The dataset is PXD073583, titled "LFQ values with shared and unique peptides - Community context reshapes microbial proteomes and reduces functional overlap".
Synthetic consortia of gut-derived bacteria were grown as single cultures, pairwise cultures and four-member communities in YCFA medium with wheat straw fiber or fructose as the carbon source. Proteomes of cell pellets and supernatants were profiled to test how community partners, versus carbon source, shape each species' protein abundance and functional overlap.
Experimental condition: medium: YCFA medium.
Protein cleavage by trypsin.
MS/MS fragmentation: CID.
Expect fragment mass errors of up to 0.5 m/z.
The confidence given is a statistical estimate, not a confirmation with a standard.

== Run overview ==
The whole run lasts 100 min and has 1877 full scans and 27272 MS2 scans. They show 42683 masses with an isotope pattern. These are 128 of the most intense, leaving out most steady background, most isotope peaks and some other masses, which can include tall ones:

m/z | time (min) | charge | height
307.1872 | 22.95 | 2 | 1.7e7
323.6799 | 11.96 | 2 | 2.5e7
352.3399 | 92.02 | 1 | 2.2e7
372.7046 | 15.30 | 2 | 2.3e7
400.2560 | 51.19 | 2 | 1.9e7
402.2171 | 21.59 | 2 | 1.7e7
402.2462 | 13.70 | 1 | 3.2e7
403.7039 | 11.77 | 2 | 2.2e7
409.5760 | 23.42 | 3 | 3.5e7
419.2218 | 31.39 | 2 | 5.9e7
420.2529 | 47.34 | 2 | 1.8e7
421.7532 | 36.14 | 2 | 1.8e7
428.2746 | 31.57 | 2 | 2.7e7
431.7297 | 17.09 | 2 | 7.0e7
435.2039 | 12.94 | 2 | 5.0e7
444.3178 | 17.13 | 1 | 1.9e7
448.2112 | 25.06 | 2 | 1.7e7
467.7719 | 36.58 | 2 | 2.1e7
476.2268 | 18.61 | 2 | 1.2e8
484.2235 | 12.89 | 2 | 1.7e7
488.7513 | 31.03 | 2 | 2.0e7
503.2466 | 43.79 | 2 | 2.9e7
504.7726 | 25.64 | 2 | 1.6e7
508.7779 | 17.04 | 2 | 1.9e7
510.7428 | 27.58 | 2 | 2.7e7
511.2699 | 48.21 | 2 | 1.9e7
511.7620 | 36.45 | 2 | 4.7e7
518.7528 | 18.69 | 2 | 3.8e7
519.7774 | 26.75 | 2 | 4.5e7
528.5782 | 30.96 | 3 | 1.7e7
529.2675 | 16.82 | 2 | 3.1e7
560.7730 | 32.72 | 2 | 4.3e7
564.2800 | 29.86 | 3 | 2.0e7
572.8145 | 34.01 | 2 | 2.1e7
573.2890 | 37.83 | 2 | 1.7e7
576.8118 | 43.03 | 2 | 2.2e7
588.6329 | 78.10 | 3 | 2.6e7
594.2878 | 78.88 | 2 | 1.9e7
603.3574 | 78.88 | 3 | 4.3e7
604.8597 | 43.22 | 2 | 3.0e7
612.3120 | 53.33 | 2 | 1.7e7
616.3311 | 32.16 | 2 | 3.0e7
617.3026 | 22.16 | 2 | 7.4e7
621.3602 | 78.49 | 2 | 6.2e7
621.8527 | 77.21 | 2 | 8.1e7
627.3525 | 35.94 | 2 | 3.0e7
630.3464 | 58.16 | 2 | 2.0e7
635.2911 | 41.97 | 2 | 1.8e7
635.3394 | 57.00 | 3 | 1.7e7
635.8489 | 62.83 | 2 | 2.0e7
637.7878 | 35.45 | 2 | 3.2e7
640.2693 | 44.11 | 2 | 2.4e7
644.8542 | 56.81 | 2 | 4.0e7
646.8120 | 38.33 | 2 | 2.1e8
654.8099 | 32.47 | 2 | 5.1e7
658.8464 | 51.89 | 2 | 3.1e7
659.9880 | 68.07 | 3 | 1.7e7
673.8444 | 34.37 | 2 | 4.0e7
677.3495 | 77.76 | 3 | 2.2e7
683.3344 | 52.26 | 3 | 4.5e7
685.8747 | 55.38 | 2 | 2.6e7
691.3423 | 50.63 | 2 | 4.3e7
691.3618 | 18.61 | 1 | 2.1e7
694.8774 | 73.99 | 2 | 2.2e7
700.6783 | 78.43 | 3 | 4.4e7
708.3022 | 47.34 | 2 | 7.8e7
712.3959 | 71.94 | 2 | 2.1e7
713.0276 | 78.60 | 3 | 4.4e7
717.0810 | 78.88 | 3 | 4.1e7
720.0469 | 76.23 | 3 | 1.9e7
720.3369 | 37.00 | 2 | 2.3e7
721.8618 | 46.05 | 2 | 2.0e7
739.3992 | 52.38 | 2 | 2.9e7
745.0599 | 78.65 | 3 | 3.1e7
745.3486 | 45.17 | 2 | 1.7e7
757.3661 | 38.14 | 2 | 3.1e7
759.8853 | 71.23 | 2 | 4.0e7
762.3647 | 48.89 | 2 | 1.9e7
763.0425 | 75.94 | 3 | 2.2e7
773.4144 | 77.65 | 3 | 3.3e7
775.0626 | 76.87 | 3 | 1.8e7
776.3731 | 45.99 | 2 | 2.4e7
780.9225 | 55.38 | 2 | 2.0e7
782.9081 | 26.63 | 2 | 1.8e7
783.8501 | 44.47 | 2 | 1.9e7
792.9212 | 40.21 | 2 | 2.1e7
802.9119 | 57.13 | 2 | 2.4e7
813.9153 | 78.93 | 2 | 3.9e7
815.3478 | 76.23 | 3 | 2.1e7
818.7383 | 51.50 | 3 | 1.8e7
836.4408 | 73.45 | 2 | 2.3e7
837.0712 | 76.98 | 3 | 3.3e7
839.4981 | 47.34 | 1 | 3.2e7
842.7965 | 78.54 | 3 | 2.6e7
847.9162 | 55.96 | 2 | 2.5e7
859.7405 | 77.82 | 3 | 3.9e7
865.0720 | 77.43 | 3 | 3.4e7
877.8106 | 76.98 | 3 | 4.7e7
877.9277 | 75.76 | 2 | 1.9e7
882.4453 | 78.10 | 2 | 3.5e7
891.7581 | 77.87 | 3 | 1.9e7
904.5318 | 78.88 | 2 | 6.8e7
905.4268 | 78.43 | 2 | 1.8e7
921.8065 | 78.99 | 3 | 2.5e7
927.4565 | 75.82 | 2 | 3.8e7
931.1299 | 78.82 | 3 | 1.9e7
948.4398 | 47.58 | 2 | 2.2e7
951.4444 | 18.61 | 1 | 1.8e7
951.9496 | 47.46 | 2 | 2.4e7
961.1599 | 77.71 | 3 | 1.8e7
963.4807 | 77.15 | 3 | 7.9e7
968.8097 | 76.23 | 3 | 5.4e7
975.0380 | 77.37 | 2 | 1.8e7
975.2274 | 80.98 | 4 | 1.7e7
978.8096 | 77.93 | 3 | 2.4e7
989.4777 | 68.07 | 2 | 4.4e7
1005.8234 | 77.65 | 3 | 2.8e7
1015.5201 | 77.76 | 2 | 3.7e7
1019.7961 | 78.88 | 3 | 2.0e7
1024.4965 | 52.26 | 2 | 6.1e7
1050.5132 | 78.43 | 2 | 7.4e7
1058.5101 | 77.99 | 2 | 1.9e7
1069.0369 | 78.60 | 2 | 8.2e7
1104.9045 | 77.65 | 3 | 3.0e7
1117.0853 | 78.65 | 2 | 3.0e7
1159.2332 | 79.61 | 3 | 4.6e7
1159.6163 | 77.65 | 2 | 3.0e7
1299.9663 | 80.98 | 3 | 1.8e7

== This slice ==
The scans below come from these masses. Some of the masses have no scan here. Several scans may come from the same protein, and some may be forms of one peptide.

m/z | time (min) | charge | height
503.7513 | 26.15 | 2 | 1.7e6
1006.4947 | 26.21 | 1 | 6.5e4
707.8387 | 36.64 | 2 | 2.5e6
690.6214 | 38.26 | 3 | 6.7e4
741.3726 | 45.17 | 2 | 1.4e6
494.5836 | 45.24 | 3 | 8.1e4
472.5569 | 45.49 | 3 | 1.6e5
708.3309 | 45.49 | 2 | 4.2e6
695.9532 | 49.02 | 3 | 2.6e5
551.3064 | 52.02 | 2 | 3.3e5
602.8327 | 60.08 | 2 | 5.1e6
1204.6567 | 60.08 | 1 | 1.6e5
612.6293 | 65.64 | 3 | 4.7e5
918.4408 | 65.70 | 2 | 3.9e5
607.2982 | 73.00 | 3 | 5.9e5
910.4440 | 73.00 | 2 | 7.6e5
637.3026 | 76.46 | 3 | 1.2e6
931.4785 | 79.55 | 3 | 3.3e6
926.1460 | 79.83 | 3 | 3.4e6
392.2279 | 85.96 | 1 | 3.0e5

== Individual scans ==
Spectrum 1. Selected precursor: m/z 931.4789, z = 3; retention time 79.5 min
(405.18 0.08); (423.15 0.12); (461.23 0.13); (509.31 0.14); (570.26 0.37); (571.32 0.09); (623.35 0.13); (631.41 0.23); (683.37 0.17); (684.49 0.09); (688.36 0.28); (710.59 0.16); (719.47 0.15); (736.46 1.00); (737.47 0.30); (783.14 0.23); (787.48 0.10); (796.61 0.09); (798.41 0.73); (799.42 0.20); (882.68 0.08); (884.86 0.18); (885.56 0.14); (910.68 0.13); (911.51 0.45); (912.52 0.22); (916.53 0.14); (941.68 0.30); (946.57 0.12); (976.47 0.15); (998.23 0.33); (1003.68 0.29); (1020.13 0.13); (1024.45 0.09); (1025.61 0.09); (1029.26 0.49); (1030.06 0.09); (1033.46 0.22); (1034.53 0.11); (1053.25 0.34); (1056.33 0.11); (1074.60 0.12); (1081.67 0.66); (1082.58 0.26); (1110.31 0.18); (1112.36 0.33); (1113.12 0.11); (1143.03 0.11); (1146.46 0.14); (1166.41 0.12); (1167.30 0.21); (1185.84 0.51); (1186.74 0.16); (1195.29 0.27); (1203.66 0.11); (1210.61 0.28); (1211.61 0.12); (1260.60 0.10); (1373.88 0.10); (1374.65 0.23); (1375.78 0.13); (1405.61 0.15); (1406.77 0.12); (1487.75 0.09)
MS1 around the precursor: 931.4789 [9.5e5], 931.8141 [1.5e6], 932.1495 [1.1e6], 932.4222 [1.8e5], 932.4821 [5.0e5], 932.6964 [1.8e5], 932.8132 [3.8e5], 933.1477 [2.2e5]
Likeliest peptide: NPIAINIPIGAEDTYEGLIDLFEM(ox)K - 90%
Source protein: Elongation factor G (fusA, A0A1M5ZRX4, Butyrivibrio fibrisolvens)
Peak annotations:
736.46: b7
798.41: y6
1081.67: y9
1185.84: b22++
1029.26: y18++
911.51: y7
570.26: y4
1112.36: b21++
998.23: b19++
941.68: b18++
737.47: b7 13C
1003.68: b10
1210.61: y10
1082.58: y9 13C
783.14: b15-H2O++
912.52: y7 13C
799.42: y6 13C
683.37: y5
710.59: b14++
719.47: b7-NH3
509.31: b5
623.35: b6
1020.13: y18-H2O++
1074.60: b11
1211.61: y10 13C
946.57: b9
423.15: y3
1203.66: b12
571.32: y4 13C
1024.45: y8
684.49: y5 13C
405.18: y3-H2O

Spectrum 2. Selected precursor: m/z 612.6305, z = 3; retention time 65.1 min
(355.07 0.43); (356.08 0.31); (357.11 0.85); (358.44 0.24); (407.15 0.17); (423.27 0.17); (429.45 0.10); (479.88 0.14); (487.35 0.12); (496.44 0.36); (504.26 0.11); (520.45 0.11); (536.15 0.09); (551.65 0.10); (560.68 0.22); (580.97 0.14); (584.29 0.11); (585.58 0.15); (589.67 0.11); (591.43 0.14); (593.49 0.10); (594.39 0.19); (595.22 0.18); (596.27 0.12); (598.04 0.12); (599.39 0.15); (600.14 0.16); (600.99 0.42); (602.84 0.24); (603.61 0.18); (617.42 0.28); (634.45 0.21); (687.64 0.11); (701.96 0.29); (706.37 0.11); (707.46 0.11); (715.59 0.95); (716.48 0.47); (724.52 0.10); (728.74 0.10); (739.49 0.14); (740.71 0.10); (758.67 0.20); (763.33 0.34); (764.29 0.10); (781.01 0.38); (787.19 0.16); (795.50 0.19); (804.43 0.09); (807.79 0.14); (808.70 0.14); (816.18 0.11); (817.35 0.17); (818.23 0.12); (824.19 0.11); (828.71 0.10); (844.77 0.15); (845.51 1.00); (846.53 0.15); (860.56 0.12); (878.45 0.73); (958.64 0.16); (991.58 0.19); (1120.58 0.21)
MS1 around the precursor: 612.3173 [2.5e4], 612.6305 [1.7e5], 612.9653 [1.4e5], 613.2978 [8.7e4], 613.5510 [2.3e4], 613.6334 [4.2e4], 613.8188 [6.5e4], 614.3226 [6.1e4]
Likeliest peptide: M(ox)VEQIVELDENLMEK - 99%
Source protein: Elongation factor G (fusA, A0A1M5ZRX4, Butyrivibrio fibrisolvens)
Peak annotations:
845.51: b7 or b14++
715.59: b12++
878.45: y7
781.01: b13++
496.44: y8++
763.33: y6
617.42: b5
1120.58: y9
634.45: y5
991.58: y8
795.50: y13++
407.15: y3
423.27: b7++
958.64: b8
599.39: b5-H2O
479.88: b8++
520.45: y4
504.26: b4
764.29: y6 13C

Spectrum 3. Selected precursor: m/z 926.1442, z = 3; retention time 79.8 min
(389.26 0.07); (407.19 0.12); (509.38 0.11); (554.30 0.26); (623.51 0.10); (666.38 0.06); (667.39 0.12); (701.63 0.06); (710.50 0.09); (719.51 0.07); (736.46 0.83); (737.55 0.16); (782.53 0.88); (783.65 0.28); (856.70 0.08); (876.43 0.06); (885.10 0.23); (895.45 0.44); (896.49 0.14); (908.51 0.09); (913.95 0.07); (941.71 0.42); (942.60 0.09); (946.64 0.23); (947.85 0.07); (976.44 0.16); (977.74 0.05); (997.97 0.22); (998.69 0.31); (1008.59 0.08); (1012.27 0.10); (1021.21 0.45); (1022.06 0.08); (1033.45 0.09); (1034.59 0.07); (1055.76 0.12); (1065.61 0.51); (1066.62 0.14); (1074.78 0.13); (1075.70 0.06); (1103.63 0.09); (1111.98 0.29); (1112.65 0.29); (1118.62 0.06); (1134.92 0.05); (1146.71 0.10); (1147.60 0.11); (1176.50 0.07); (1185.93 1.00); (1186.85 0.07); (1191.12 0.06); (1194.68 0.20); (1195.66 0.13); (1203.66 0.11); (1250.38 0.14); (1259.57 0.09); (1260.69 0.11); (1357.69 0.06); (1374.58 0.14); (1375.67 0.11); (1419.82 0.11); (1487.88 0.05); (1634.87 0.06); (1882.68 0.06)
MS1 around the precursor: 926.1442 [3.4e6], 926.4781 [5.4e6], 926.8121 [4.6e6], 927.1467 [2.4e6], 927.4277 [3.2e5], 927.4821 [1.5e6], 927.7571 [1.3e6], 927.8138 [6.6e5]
Compared with scan 1, the neutral mass is about 16.00 Da lighter. Shared peaks include that scan's b9, b11, b12, b14++, b18++, b19++, b21++ and b22++. Shifted by that mass: scan 1's y3 to 407.19, y4 to 554.30, y5 to 667.39, y6 to 782.53, y7 to 895.45.
Likeliest peptide: NPIAINIPIGAEDTYEGLIDLFEMK - 99%
Source protein: Elongation factor G (fusA, A0A1M5ZRX4, Butyrivibrio fibrisolvens)
Peak annotations:
1185.93: b22++
782.53: y6
736.46: b7
1065.61: y9
1021.21: y18++
895.45: y7
941.71: b18++
1111.98: b21++
783.65: y6 13C
554.30: y4
885.10: b17++
946.64: b9
997.97: b19++
1194.68: y10
737.55: b7 13C
1250.38: b23++
896.49: y7 13C
1066.62: y9 13C
1074.78: b11
1195.66: y10 13C
1055.76: b20++
667.39: y5
407.19: y3
509.38: b5
1419.82: b14
1203.66: b12
623.51: b6
1012.27: y18-H2O++
710.50: b14++
1008.59: y8
856.70: b16++
719.51: b7-NH3
389.26: y3-H2O
1075.70: b11 13C
1191.12: y21++
701.63: b14-H2O++
1357.69: y11
1134.92: y20++

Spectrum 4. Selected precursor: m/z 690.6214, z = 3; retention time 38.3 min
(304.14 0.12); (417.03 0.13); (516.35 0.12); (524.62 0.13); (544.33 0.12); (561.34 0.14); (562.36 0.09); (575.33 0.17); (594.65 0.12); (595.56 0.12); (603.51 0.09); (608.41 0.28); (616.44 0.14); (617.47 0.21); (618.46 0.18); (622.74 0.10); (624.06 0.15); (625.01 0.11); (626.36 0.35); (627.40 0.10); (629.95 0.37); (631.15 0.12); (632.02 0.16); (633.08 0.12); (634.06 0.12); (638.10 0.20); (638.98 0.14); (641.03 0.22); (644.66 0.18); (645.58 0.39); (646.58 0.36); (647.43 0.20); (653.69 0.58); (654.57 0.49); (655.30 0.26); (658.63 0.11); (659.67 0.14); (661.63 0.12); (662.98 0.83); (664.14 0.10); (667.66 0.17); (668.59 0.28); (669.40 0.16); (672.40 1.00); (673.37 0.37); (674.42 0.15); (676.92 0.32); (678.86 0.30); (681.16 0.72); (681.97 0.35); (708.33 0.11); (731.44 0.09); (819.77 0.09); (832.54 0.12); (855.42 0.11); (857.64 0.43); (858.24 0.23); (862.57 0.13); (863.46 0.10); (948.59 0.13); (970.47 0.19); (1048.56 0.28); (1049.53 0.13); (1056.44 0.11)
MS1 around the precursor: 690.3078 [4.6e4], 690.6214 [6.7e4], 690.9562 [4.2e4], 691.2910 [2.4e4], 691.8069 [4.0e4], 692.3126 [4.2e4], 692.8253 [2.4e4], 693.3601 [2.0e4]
Likeliest peptide: IGETHDGASTMDFM(ox)EQER - 99%
Source protein: Elongation factor G (fusA, A0A1M5ZRX4, Butyrivibrio fibrisolvens)
Peak annotations:
681.16: y11++
645.58: y10++
608.41: b12++
970.47: y7
561.34: y4
948.59: b17++
304.14: y2
708.33: y5
855.42: y6
819.77: b15++

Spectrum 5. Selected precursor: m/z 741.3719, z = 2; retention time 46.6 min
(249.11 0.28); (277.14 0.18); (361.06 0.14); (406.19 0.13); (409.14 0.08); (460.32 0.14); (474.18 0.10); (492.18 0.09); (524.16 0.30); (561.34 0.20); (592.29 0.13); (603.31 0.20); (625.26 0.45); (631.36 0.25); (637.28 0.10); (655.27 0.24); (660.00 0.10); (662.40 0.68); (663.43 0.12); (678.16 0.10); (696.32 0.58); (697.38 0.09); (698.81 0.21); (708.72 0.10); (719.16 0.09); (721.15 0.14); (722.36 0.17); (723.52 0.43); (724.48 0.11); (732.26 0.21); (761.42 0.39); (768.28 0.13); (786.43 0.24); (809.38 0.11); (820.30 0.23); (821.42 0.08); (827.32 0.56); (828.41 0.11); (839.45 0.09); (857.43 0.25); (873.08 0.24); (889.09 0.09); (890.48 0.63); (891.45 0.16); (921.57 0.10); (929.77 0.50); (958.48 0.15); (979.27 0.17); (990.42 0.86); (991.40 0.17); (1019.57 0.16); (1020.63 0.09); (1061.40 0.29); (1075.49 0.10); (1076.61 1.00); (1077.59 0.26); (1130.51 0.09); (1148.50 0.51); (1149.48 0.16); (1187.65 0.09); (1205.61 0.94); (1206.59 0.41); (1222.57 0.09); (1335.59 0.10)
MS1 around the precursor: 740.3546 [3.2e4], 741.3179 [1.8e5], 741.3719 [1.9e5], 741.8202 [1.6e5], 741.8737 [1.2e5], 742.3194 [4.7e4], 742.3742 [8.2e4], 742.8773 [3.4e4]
Likeliest peptide: YLEGEEVTTAELK - 99%
Source protein: Elongation factor G (fusA, A0A1M5ZRX4, Butyrivibrio fibrisolvens)
Peak annotations:
1076.61: y10
1205.61: y11
662.40: y6
890.48: y8
1206.59: y11 13C
761.42: y7
249.11: a2
1077.59: y10 13C
820.30: b7
732.26: p-H2O++
603.31: y11++
561.34: y5
277.14: b2
1019.57: y9
891.45: y8 13C
460.32: y4
592.29: b5
406.19: b3
663.43: y6 13C
1335.59: b12
1075.49: b10-H2O
921.57: b8
660.00: y12++
1020.63: y9 13C
1222.57: b11
821.42: b7 13C

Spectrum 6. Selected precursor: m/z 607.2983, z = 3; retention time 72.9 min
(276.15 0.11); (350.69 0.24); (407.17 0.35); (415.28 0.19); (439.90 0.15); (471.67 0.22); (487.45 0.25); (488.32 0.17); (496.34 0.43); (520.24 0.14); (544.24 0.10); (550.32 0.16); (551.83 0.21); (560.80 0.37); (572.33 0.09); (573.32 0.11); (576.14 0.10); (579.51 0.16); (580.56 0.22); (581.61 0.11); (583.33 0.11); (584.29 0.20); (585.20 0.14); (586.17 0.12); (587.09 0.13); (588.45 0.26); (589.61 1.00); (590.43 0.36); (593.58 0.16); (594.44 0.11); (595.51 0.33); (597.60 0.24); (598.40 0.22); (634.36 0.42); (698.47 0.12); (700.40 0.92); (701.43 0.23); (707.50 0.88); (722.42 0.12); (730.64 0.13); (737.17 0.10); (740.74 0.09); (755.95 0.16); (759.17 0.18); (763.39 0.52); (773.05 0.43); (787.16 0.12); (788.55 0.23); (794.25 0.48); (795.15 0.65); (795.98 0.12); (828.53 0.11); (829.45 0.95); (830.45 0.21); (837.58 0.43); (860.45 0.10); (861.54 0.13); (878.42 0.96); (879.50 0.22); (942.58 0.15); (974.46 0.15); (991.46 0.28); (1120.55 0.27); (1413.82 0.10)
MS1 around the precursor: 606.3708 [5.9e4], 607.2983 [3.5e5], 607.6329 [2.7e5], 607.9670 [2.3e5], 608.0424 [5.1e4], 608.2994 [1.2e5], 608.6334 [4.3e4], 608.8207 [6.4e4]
Compared with scan 2, this peptide measures about 16.00 Da lighter. Recurring here: scan 2's y4, y5, y6, y7, y8, y8++, y9 and y13++. Moved by the same mass, divided by the ion's charge: that scan's b7++ to 415.28, b8 to 942.58, b8++ to 471.67, b12++ to 707.50, b13++ to 773.05.
Likeliest peptide: MVEQIVELDENLMEK - 99%
Source protein: Elongation factor G (fusA, A0A1M5ZRX4, Butyrivibrio fibrisolvens)
Peak annotations:
878.42: y7
829.45: b7
700.40: b6
707.50: b12++
795.15: y13++
763.39: y6
496.34: y8++
837.58: b14++
773.05: b13++
634.36: y5
560.80: y9++
407.17: y3
991.46: y8
1120.55: y9
487.45: y8-H2O++
701.43: b6 13C
471.67: b8++
879.50: y7 13C
551.83: y9-H2O++
830.45: b7 13C
584.29: b5-NH3
415.28: b7++
439.90: y7++
942.58: b8
974.46: y8-NH3
520.24: y4
698.47: b12-H2O++
573.32: a5
828.53: b14-H2O++
583.33: b5-H2O
276.15: y2
860.45: y7-H2O
1413.82: b12

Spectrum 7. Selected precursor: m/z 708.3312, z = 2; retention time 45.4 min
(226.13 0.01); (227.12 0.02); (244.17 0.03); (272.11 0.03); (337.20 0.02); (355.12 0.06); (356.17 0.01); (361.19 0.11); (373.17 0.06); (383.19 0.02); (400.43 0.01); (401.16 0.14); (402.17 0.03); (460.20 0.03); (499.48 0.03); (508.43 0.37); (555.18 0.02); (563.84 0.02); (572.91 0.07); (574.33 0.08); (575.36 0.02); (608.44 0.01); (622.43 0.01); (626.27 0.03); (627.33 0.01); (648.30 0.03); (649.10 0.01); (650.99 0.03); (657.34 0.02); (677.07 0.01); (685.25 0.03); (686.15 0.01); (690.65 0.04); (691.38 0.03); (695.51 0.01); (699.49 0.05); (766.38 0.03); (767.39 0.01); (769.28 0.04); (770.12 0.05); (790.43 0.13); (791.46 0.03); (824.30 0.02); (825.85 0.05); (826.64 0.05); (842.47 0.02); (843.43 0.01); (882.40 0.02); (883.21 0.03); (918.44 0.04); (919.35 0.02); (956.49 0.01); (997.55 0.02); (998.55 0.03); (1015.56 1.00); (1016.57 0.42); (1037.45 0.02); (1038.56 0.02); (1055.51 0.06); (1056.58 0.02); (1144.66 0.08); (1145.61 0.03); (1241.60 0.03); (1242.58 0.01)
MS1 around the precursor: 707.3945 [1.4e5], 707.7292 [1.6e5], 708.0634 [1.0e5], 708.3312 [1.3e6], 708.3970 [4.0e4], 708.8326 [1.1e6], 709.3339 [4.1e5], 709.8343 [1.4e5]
Likeliest peptide: N(deam)GVEPQSENVWR - 98%
Source protein: Elongation factor G (fusA, A0A1M5ZRX4, Butyrivibrio fibrisolvens)
Peak annotations:
1015.56: y8
1016.57: y8 13C
508.43: y8++
401.16: b4
790.43: y6
361.19: y2
574.33: y4
1144.66: y9
572.91: y9++
1055.51: b10
373.17: a4
699.49: p-H2O++
918.44: y7
626.27: b6
791.46: y6 13C
1241.60: b11
998.55: y8-NH3
1145.61: y9 13C
402.17: b4 13C
272.11: b3
244.17: a3
460.20: y3
650.99: y11++
842.47: b8
383.19: b4-H2O
563.84: y9-H2O++
575.36: y4 13C
1056.58: b10 13C
919.35: y7 13C
1242.58: b11 13C
627.33: b6 13C
843.43: b8 13C

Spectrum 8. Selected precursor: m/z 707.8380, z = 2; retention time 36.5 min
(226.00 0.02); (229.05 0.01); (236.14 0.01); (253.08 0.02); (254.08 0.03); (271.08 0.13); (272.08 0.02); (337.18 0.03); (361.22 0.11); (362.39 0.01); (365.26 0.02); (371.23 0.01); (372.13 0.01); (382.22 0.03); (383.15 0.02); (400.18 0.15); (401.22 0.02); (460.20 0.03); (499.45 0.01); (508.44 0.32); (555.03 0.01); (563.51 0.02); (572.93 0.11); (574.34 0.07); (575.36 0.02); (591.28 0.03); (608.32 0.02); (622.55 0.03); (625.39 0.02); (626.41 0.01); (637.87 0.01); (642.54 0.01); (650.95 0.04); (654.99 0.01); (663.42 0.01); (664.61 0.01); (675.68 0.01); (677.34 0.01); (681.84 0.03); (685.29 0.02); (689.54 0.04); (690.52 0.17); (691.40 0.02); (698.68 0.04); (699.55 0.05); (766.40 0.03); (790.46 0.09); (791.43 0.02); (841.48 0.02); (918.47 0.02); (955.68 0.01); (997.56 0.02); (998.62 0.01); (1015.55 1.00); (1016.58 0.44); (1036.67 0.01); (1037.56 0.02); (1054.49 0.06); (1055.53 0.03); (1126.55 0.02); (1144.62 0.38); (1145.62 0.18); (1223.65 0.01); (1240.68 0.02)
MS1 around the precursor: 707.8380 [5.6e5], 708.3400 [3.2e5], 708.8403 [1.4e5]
Compared with scan 7, the neutral mass is about 0.99 Da lighter. The peaks in common include that scan's y4, y6, y7, y8, y8++, y9, y9++ and y11++.
Likeliest peptide: NGVEPQSENVWR - 99%
Source protein: Elongation factor G (fusA, A0A1M5ZRX4, Butyrivibrio fibrisolvens)
Peak annotations:
1015.55: y8
1016.58: y8 13C
1144.62: y9
508.44: y8++
1145.62: y9 13C
400.18: b4
271.08: b3
361.22: y2
572.93: y9++
790.46: y6
574.34: y4
1054.49: b10
650.95: y11++
622.55: y10++
382.22: b4-H2O
460.20: y3
254.08: b3-NH3
1055.53: b10 13C
1037.56: b10-NH3
918.47: y7
575.36: y4 13C
1240.68: b11
401.22: b4 13C
791.43: y6 13C
362.39: y2 13C

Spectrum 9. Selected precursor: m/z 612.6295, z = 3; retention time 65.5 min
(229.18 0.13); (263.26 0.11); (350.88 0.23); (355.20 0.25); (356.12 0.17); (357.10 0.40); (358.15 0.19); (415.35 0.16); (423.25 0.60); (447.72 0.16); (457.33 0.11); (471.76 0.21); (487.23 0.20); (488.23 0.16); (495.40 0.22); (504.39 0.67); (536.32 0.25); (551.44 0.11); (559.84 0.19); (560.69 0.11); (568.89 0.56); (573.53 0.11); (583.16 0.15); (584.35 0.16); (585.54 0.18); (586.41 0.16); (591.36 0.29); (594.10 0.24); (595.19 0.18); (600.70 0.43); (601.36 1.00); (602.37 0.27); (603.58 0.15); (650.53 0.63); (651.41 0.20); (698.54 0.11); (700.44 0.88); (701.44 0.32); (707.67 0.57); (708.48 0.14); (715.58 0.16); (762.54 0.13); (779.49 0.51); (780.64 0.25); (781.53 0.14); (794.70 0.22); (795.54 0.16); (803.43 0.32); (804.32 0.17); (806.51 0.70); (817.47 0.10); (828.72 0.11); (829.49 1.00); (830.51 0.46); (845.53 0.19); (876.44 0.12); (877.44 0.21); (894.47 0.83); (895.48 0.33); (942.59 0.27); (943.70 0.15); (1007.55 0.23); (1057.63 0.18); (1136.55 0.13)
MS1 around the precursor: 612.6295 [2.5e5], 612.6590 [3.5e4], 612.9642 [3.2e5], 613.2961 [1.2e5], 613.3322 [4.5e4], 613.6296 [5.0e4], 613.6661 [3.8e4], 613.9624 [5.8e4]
Relative to scan 6, this peptide measures about 15.99 Da heavier. Recurring here: scan 6's b6, b7, b7++, b8, b8++ and b12++. Shifted by that mass, divided by the ion's charge: that scan's b14++ to 845.53, y3 to 423.25, y4 to 536.32, y5 to 650.53, y6 to 779.49.
Likeliest peptide: MVEQIVELDENLM(ox)EK - 99%
Source protein: Elongation factor G (fusA, A0A1M5ZRX4, Butyrivibrio fibrisolvens)
Peak annotations:
829.49: b7
601.36: b5
700.44: b6
894.47: y7
504.39: y8++
650.53: y5
423.25: y3
707.67: b12++
568.89: y9++
779.49: y6
830.51: b7 13C
895.48: y7 13C
803.43: y13++
701.44: b6 13C
942.59: b8
602.37: b5 13C
536.32: y4
780.64: y6 13C
594.10: b10++
1007.55: y8
471.76: b8++
877.44: y7-NH3
651.41: y5 13C
845.53: b14++
1057.63: b9
447.72: y7++
584.35: b5-NH3
415.35: b7++
943.70: b8 13C
1136.55: y9
876.44: y7-H2O
698.54: b12-H2O++

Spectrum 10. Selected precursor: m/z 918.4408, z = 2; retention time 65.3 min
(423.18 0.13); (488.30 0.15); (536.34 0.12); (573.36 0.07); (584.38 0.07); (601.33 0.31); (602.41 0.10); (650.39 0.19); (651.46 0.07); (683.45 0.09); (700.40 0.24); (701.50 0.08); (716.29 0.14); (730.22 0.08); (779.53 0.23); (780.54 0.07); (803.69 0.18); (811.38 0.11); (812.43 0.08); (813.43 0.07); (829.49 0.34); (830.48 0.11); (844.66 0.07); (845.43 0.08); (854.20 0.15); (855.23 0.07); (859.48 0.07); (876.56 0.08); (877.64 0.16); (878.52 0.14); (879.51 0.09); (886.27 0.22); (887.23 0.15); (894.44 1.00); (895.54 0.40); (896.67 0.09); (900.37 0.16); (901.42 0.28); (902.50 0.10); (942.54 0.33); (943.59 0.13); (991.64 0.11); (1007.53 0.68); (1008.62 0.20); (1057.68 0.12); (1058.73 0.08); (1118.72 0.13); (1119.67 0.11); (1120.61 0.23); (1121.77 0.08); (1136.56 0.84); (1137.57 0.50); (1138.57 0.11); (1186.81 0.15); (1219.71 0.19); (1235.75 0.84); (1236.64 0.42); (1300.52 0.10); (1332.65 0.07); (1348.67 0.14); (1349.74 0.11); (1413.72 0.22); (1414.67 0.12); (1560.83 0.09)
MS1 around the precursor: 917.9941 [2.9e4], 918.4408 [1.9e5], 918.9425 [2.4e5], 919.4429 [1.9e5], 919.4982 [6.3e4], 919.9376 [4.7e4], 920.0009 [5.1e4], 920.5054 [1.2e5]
Same neutral mass as scan 9, in a different charge state and at about the same time. Recurring here: that scan's y3, y4, y5, y6, y7, y8, y9 and y13++.
Likeliest peptide: MVEQIVELDENLM(ox)EK - 99%
Source protein: Elongation factor G (fusA, A0A1M5ZRX4, Butyrivibrio fibrisolvens)
Peak annotations:
894.44: y7
1136.56: y9
1235.75: y10
1007.53: y8
1137.57: y9 13C
1236.64: y10 13C
895.54: y7 13C
829.49: b7
942.54: b8
601.33: b5
700.40: b6
779.53: y6
1413.72: b12
1008.62: y8 13C
650.39: y5
803.69: y13++
488.30: b4
1348.67: y11
943.59: b8 13C
423.18: y3
536.34: y4
1414.67: b12 13C
1057.68: b9
1349.74: y11 13C
830.48: b7 13C
811.38: b7-H2O
602.41: b5 13C
1300.52: b11
683.45: b6-NH3
1560.83: b13
1058.73: b9 13C
701.50: b6 13C
876.56: y7-H2O
780.54: y6 13C
573.36: a5
584.38: b5-NH3
651.46: y5 13C

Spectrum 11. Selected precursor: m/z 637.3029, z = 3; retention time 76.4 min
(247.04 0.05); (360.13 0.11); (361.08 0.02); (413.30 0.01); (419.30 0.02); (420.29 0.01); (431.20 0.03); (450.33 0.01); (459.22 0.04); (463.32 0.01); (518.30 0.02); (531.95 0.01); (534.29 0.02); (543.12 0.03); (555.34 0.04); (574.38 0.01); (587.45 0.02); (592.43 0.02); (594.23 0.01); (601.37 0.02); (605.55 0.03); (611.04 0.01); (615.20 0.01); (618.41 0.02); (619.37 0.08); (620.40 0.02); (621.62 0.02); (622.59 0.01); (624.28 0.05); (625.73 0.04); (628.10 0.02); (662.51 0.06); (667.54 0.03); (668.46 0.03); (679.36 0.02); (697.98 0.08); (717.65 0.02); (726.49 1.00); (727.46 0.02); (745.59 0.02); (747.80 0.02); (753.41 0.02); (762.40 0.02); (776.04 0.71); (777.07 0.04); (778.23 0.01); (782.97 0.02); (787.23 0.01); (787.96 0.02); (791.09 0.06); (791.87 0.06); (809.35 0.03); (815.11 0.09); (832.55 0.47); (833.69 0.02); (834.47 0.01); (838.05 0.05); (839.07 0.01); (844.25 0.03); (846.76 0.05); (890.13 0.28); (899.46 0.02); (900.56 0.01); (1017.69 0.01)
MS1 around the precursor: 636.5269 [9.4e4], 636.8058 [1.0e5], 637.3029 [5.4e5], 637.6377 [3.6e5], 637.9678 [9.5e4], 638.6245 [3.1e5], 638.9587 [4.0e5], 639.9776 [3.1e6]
Likeliest peptide: MDIVGANFYHDLDMIR - 99%
Source protein: Elongation factor G (fusA, A0A1M5ZRX4, Butyrivibrio fibrisolvens)
Peak annotations:
726.49: y12++
776.04: y13++
832.55: y14++
890.13: y15++
360.13: b3
697.98: y11++
662.51: y10++
247.04: b2
459.22: b4
605.55: y9++
762.40: y6
361.08: b3 13C

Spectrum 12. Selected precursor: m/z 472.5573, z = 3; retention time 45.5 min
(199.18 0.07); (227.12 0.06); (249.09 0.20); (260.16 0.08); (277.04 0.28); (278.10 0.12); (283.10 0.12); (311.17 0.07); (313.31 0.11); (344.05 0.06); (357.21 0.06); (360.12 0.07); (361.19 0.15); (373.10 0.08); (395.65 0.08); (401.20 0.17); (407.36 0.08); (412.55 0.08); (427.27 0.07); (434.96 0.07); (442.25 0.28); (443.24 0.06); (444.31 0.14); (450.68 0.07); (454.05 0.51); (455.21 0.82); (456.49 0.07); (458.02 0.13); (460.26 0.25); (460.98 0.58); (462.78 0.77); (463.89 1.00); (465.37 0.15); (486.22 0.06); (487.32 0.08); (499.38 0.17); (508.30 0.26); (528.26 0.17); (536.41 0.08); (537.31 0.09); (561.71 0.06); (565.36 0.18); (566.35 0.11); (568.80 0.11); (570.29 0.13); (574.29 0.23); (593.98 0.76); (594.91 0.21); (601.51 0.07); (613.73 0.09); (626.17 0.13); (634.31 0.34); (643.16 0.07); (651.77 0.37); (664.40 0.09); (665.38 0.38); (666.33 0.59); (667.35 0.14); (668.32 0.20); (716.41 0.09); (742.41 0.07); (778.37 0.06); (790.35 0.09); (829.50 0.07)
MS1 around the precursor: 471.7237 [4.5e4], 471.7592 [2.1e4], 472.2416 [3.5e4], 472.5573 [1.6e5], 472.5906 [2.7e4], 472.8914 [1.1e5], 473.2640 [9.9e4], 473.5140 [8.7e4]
Same neutral mass as scan 7, at another charge and at about the same time. Recurring here: that scan's b4, b6, y2, y3, y4, y6 and y8++.
Likeliest peptide: N(deam)GVEPQSENVWR - 75%
Source protein: Elongation factor G (fusA, A0A1M5ZRX4, Butyrivibrio fibrisolvens), if the peptide is right
Peak annotations:
442.25: y3-H2O
508.30: y8++
460.26: y3
574.29: y4
528.26: b10++
401.20: b4
361.19: y2
626.17: b6
790.35: y6
395.65: y6++
357.21: b7++

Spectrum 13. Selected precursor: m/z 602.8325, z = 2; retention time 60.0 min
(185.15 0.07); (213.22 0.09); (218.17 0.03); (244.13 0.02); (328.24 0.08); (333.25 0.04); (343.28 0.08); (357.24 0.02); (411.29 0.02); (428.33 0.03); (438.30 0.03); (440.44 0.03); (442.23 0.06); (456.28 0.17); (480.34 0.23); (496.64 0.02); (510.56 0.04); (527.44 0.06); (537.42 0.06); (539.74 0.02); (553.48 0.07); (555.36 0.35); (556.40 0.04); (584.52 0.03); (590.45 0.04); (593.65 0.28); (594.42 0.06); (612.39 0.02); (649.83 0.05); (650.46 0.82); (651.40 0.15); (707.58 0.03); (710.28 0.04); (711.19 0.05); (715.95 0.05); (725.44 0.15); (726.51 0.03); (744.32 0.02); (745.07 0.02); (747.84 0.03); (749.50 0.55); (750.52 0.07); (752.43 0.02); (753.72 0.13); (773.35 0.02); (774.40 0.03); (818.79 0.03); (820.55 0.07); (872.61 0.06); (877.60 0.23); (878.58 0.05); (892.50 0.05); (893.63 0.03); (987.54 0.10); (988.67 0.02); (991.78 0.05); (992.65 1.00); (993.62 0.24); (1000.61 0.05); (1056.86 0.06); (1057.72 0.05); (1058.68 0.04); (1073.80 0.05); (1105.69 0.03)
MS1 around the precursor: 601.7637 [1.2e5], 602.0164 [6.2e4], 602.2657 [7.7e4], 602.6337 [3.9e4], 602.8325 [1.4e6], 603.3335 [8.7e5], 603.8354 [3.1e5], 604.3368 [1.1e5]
Likeliest peptide: VLDGAVGIFDAK - 99%
Source protein: Elongation factor G (fusA, A0A1M5ZRX4, Butyrivibrio fibrisolvens)
Peak annotations:
992.65: y10
650.46: y6
749.50: y7
555.36: b6
993.62: y10 13C
480.34: y4
877.60: y9
456.28: b5
651.40: y6 13C
725.44: b8
987.54: b10
213.22: b2
328.24: b3
185.15: a2
750.52: y7 13C
820.55: y8
872.61: b9
537.42: b6-H2O
527.44: a6
878.58: y9 13C
333.25: y3
1058.68: b11
556.40: b6 13C
218.17: y2
726.51: b8 13C
1105.69: y11
707.58: b8-H2O
438.30: b5-H2O
428.33: a5
988.67: b10 13C
612.39: b7
357.24: a4

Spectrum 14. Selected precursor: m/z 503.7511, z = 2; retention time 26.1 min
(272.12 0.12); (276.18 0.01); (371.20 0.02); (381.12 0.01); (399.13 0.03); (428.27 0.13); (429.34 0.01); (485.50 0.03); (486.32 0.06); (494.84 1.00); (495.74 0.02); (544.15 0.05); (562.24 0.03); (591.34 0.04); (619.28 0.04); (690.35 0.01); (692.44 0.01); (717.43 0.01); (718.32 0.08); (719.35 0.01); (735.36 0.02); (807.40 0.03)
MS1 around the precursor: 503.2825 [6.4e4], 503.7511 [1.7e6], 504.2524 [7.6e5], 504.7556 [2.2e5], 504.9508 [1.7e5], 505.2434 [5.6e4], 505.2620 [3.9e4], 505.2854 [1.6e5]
Likeliest peptide: QADTYGVPR - 99%
Source protein: Elongation factor G (fusA, A0A1M5ZRX4, Butyrivibrio fibrisolvens)
Peak annotations:
494.84: p-H2O++
428.27: y4
272.12: y2
718.32: b7-NH3
619.28: b6-NH3
591.34: y5
399.13: b4-NH3
807.40: y7
562.24: b5-NH3
735.36: b7
371.20: y3
719.35: b7-NH3 13C
429.34: y4 13C

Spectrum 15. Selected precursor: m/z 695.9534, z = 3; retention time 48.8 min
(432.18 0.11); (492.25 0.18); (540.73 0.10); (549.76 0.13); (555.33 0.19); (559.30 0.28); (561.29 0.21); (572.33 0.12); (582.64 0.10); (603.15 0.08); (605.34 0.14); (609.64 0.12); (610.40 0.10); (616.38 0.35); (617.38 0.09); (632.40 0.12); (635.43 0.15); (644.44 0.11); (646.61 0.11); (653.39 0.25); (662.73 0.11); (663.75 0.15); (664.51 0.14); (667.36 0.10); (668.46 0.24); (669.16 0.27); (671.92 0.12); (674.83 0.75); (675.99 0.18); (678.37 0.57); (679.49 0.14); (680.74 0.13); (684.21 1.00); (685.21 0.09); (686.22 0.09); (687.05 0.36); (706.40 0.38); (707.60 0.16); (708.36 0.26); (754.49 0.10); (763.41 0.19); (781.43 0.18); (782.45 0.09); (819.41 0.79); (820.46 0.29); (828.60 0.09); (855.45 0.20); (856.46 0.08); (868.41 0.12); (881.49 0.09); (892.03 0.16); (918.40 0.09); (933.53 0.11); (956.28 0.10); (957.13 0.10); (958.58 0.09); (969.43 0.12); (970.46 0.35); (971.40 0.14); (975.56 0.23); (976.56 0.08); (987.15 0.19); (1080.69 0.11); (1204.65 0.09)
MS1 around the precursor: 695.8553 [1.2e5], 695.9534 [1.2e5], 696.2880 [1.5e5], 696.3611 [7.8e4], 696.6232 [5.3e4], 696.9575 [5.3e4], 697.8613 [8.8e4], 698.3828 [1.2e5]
Against scan 4, the neutral mass is about 16.00 Da heavier. Recurring here: that scan's y4, y5, y6 and y7. Moved by the same mass, divided by the ion's charge: scan 4's b12++ to 616.38.
Likeliest peptide: IGETHDGASTM(ox)DFM(ox)EQER - 99%
Source protein: Elongation factor G (fusA, A0A1M5ZRX4, Butyrivibrio fibrisolvens)
Peak annotations:
970.46: y7
616.38: b12++
708.36: y5
653.39: b6 or y10++
561.29: y4
855.45: y6
987.15: y17++
763.41: b8-H2O or b14++
781.43: b8
892.03: b16++
971.40: y7 13C
868.41: b9
969.43: b10
432.18: y3
754.49: b14-H2O++
958.58: y16++
782.45: b8 13C
856.46: y6 13C

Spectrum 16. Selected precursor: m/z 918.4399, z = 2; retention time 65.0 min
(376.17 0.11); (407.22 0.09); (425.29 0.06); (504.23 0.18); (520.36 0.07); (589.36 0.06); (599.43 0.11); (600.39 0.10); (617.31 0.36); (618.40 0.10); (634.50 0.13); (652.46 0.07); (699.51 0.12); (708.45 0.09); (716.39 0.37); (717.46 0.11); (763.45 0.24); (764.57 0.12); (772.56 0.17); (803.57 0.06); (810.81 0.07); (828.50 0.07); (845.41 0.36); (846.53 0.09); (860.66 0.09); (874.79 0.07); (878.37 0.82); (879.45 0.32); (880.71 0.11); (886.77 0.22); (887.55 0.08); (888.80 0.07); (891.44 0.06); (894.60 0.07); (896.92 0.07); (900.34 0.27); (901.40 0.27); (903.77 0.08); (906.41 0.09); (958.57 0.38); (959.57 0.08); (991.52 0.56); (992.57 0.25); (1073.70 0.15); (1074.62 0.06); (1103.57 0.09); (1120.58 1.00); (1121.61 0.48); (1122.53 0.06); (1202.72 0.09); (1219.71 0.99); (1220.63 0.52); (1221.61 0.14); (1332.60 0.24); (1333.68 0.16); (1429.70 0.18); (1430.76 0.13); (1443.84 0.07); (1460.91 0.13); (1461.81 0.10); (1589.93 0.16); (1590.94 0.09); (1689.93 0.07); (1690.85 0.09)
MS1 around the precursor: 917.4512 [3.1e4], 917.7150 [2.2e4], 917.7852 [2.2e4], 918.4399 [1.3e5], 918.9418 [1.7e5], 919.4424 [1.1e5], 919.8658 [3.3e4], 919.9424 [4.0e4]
Same neutral mass as scan 2, at another charge and at about the same time. Shared peaks include scan 2's b8, y3, y4, y5, y6, y7, y8 and y9.
Likeliest peptide: M(ox)VEQIVELDENLMEK - 99%
Source protein: Elongation factor G (fusA, A0A1M5ZRX4, Butyrivibrio fibrisolvens)
Peak annotations:
1120.58: y9
1219.71: y10
878.37: y7
991.52: y8
1220.63: y10 13C
1121.61: y9 13C
958.57: b8
716.39: b6
617.31: b5
845.41: b7
879.45: y7 13C
992.57: y8 13C
763.45: y6
1332.60: y11
504.23: b4
1429.70: b12
1589.93: y13
1333.68: y11 13C
1073.70: b9
634.50: y5
1460.91: y12
1430.76: b12 13C
699.51: b6-NH3
764.57: y6 13C
376.17: b3
599.43: b5-H2O
717.46: b6 13C
618.40: b5 13C
1461.81: y12 13C
1590.94: y13 13C
1202.72: b10
1103.57: y9-NH3
846.53: b7 13C
407.22: y3
959.57: b8 13C
1443.84: y12-NH3
828.50: b7-NH3
520.36: y4
1689.93: b14
589.36: a5
1074.62: b9 13C

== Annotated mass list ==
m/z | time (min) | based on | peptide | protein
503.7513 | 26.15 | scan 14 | QADTYGVPR | fusA
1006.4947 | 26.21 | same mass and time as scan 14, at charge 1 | QADTYGVPR | fusA
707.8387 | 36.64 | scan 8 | NGVEPQSENVWR | fusA
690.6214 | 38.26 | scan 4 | IGETHDGASTMDFM(ox)EQER | fusA
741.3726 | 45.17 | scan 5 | YLEGEEVTTAELK | fusA
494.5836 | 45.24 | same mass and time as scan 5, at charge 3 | YLEGEEVTTAELK | fusA
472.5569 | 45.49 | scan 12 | N(deam)GVEPQSENVWR (uncertain) | fusA, if the peptide is right
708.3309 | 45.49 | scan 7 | N(deam)GVEPQSENVWR | fusA
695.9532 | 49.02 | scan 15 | IGETHDGASTM(ox)DFM(ox)EQER | fusA
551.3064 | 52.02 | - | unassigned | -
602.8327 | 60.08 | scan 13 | VLDGAVGIFDAK | fusA
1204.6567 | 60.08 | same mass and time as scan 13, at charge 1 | VLDGAVGIFDAK | fusA
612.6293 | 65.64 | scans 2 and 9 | M(ox)VEQIVELDENLMEK | fusA
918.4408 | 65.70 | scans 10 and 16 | M(ox)VEQIVELDENLMEK | fusA
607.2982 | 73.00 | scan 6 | MVEQIVELDENLMEK | fusA
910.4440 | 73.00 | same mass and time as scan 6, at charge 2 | MVEQIVELDENLMEK | fusA
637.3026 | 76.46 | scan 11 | MDIVGANFYHDLDMIR | fusA
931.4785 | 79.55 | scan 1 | NPIAINIPIGAEDTYEGLIDLFEM(ox)K | fusA
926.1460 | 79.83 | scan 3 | NPIAINIPIGAEDTYEGLIDLFEMK | fusA
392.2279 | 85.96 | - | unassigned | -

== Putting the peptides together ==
- Scans 1, 2, 3, 4, 5, 6, 7, 8, 9, 10, 11, 13, 14, 15 and 16: 8 peptides of Elongation factor G (fusA, A0A1M5ZRX4, Butyrivibrio fibrisolvens). These scans cover residues 41-58, 111-143, 150-165, 171-195 and 227-254 of its 706 residues. Scan 12 may belong here too.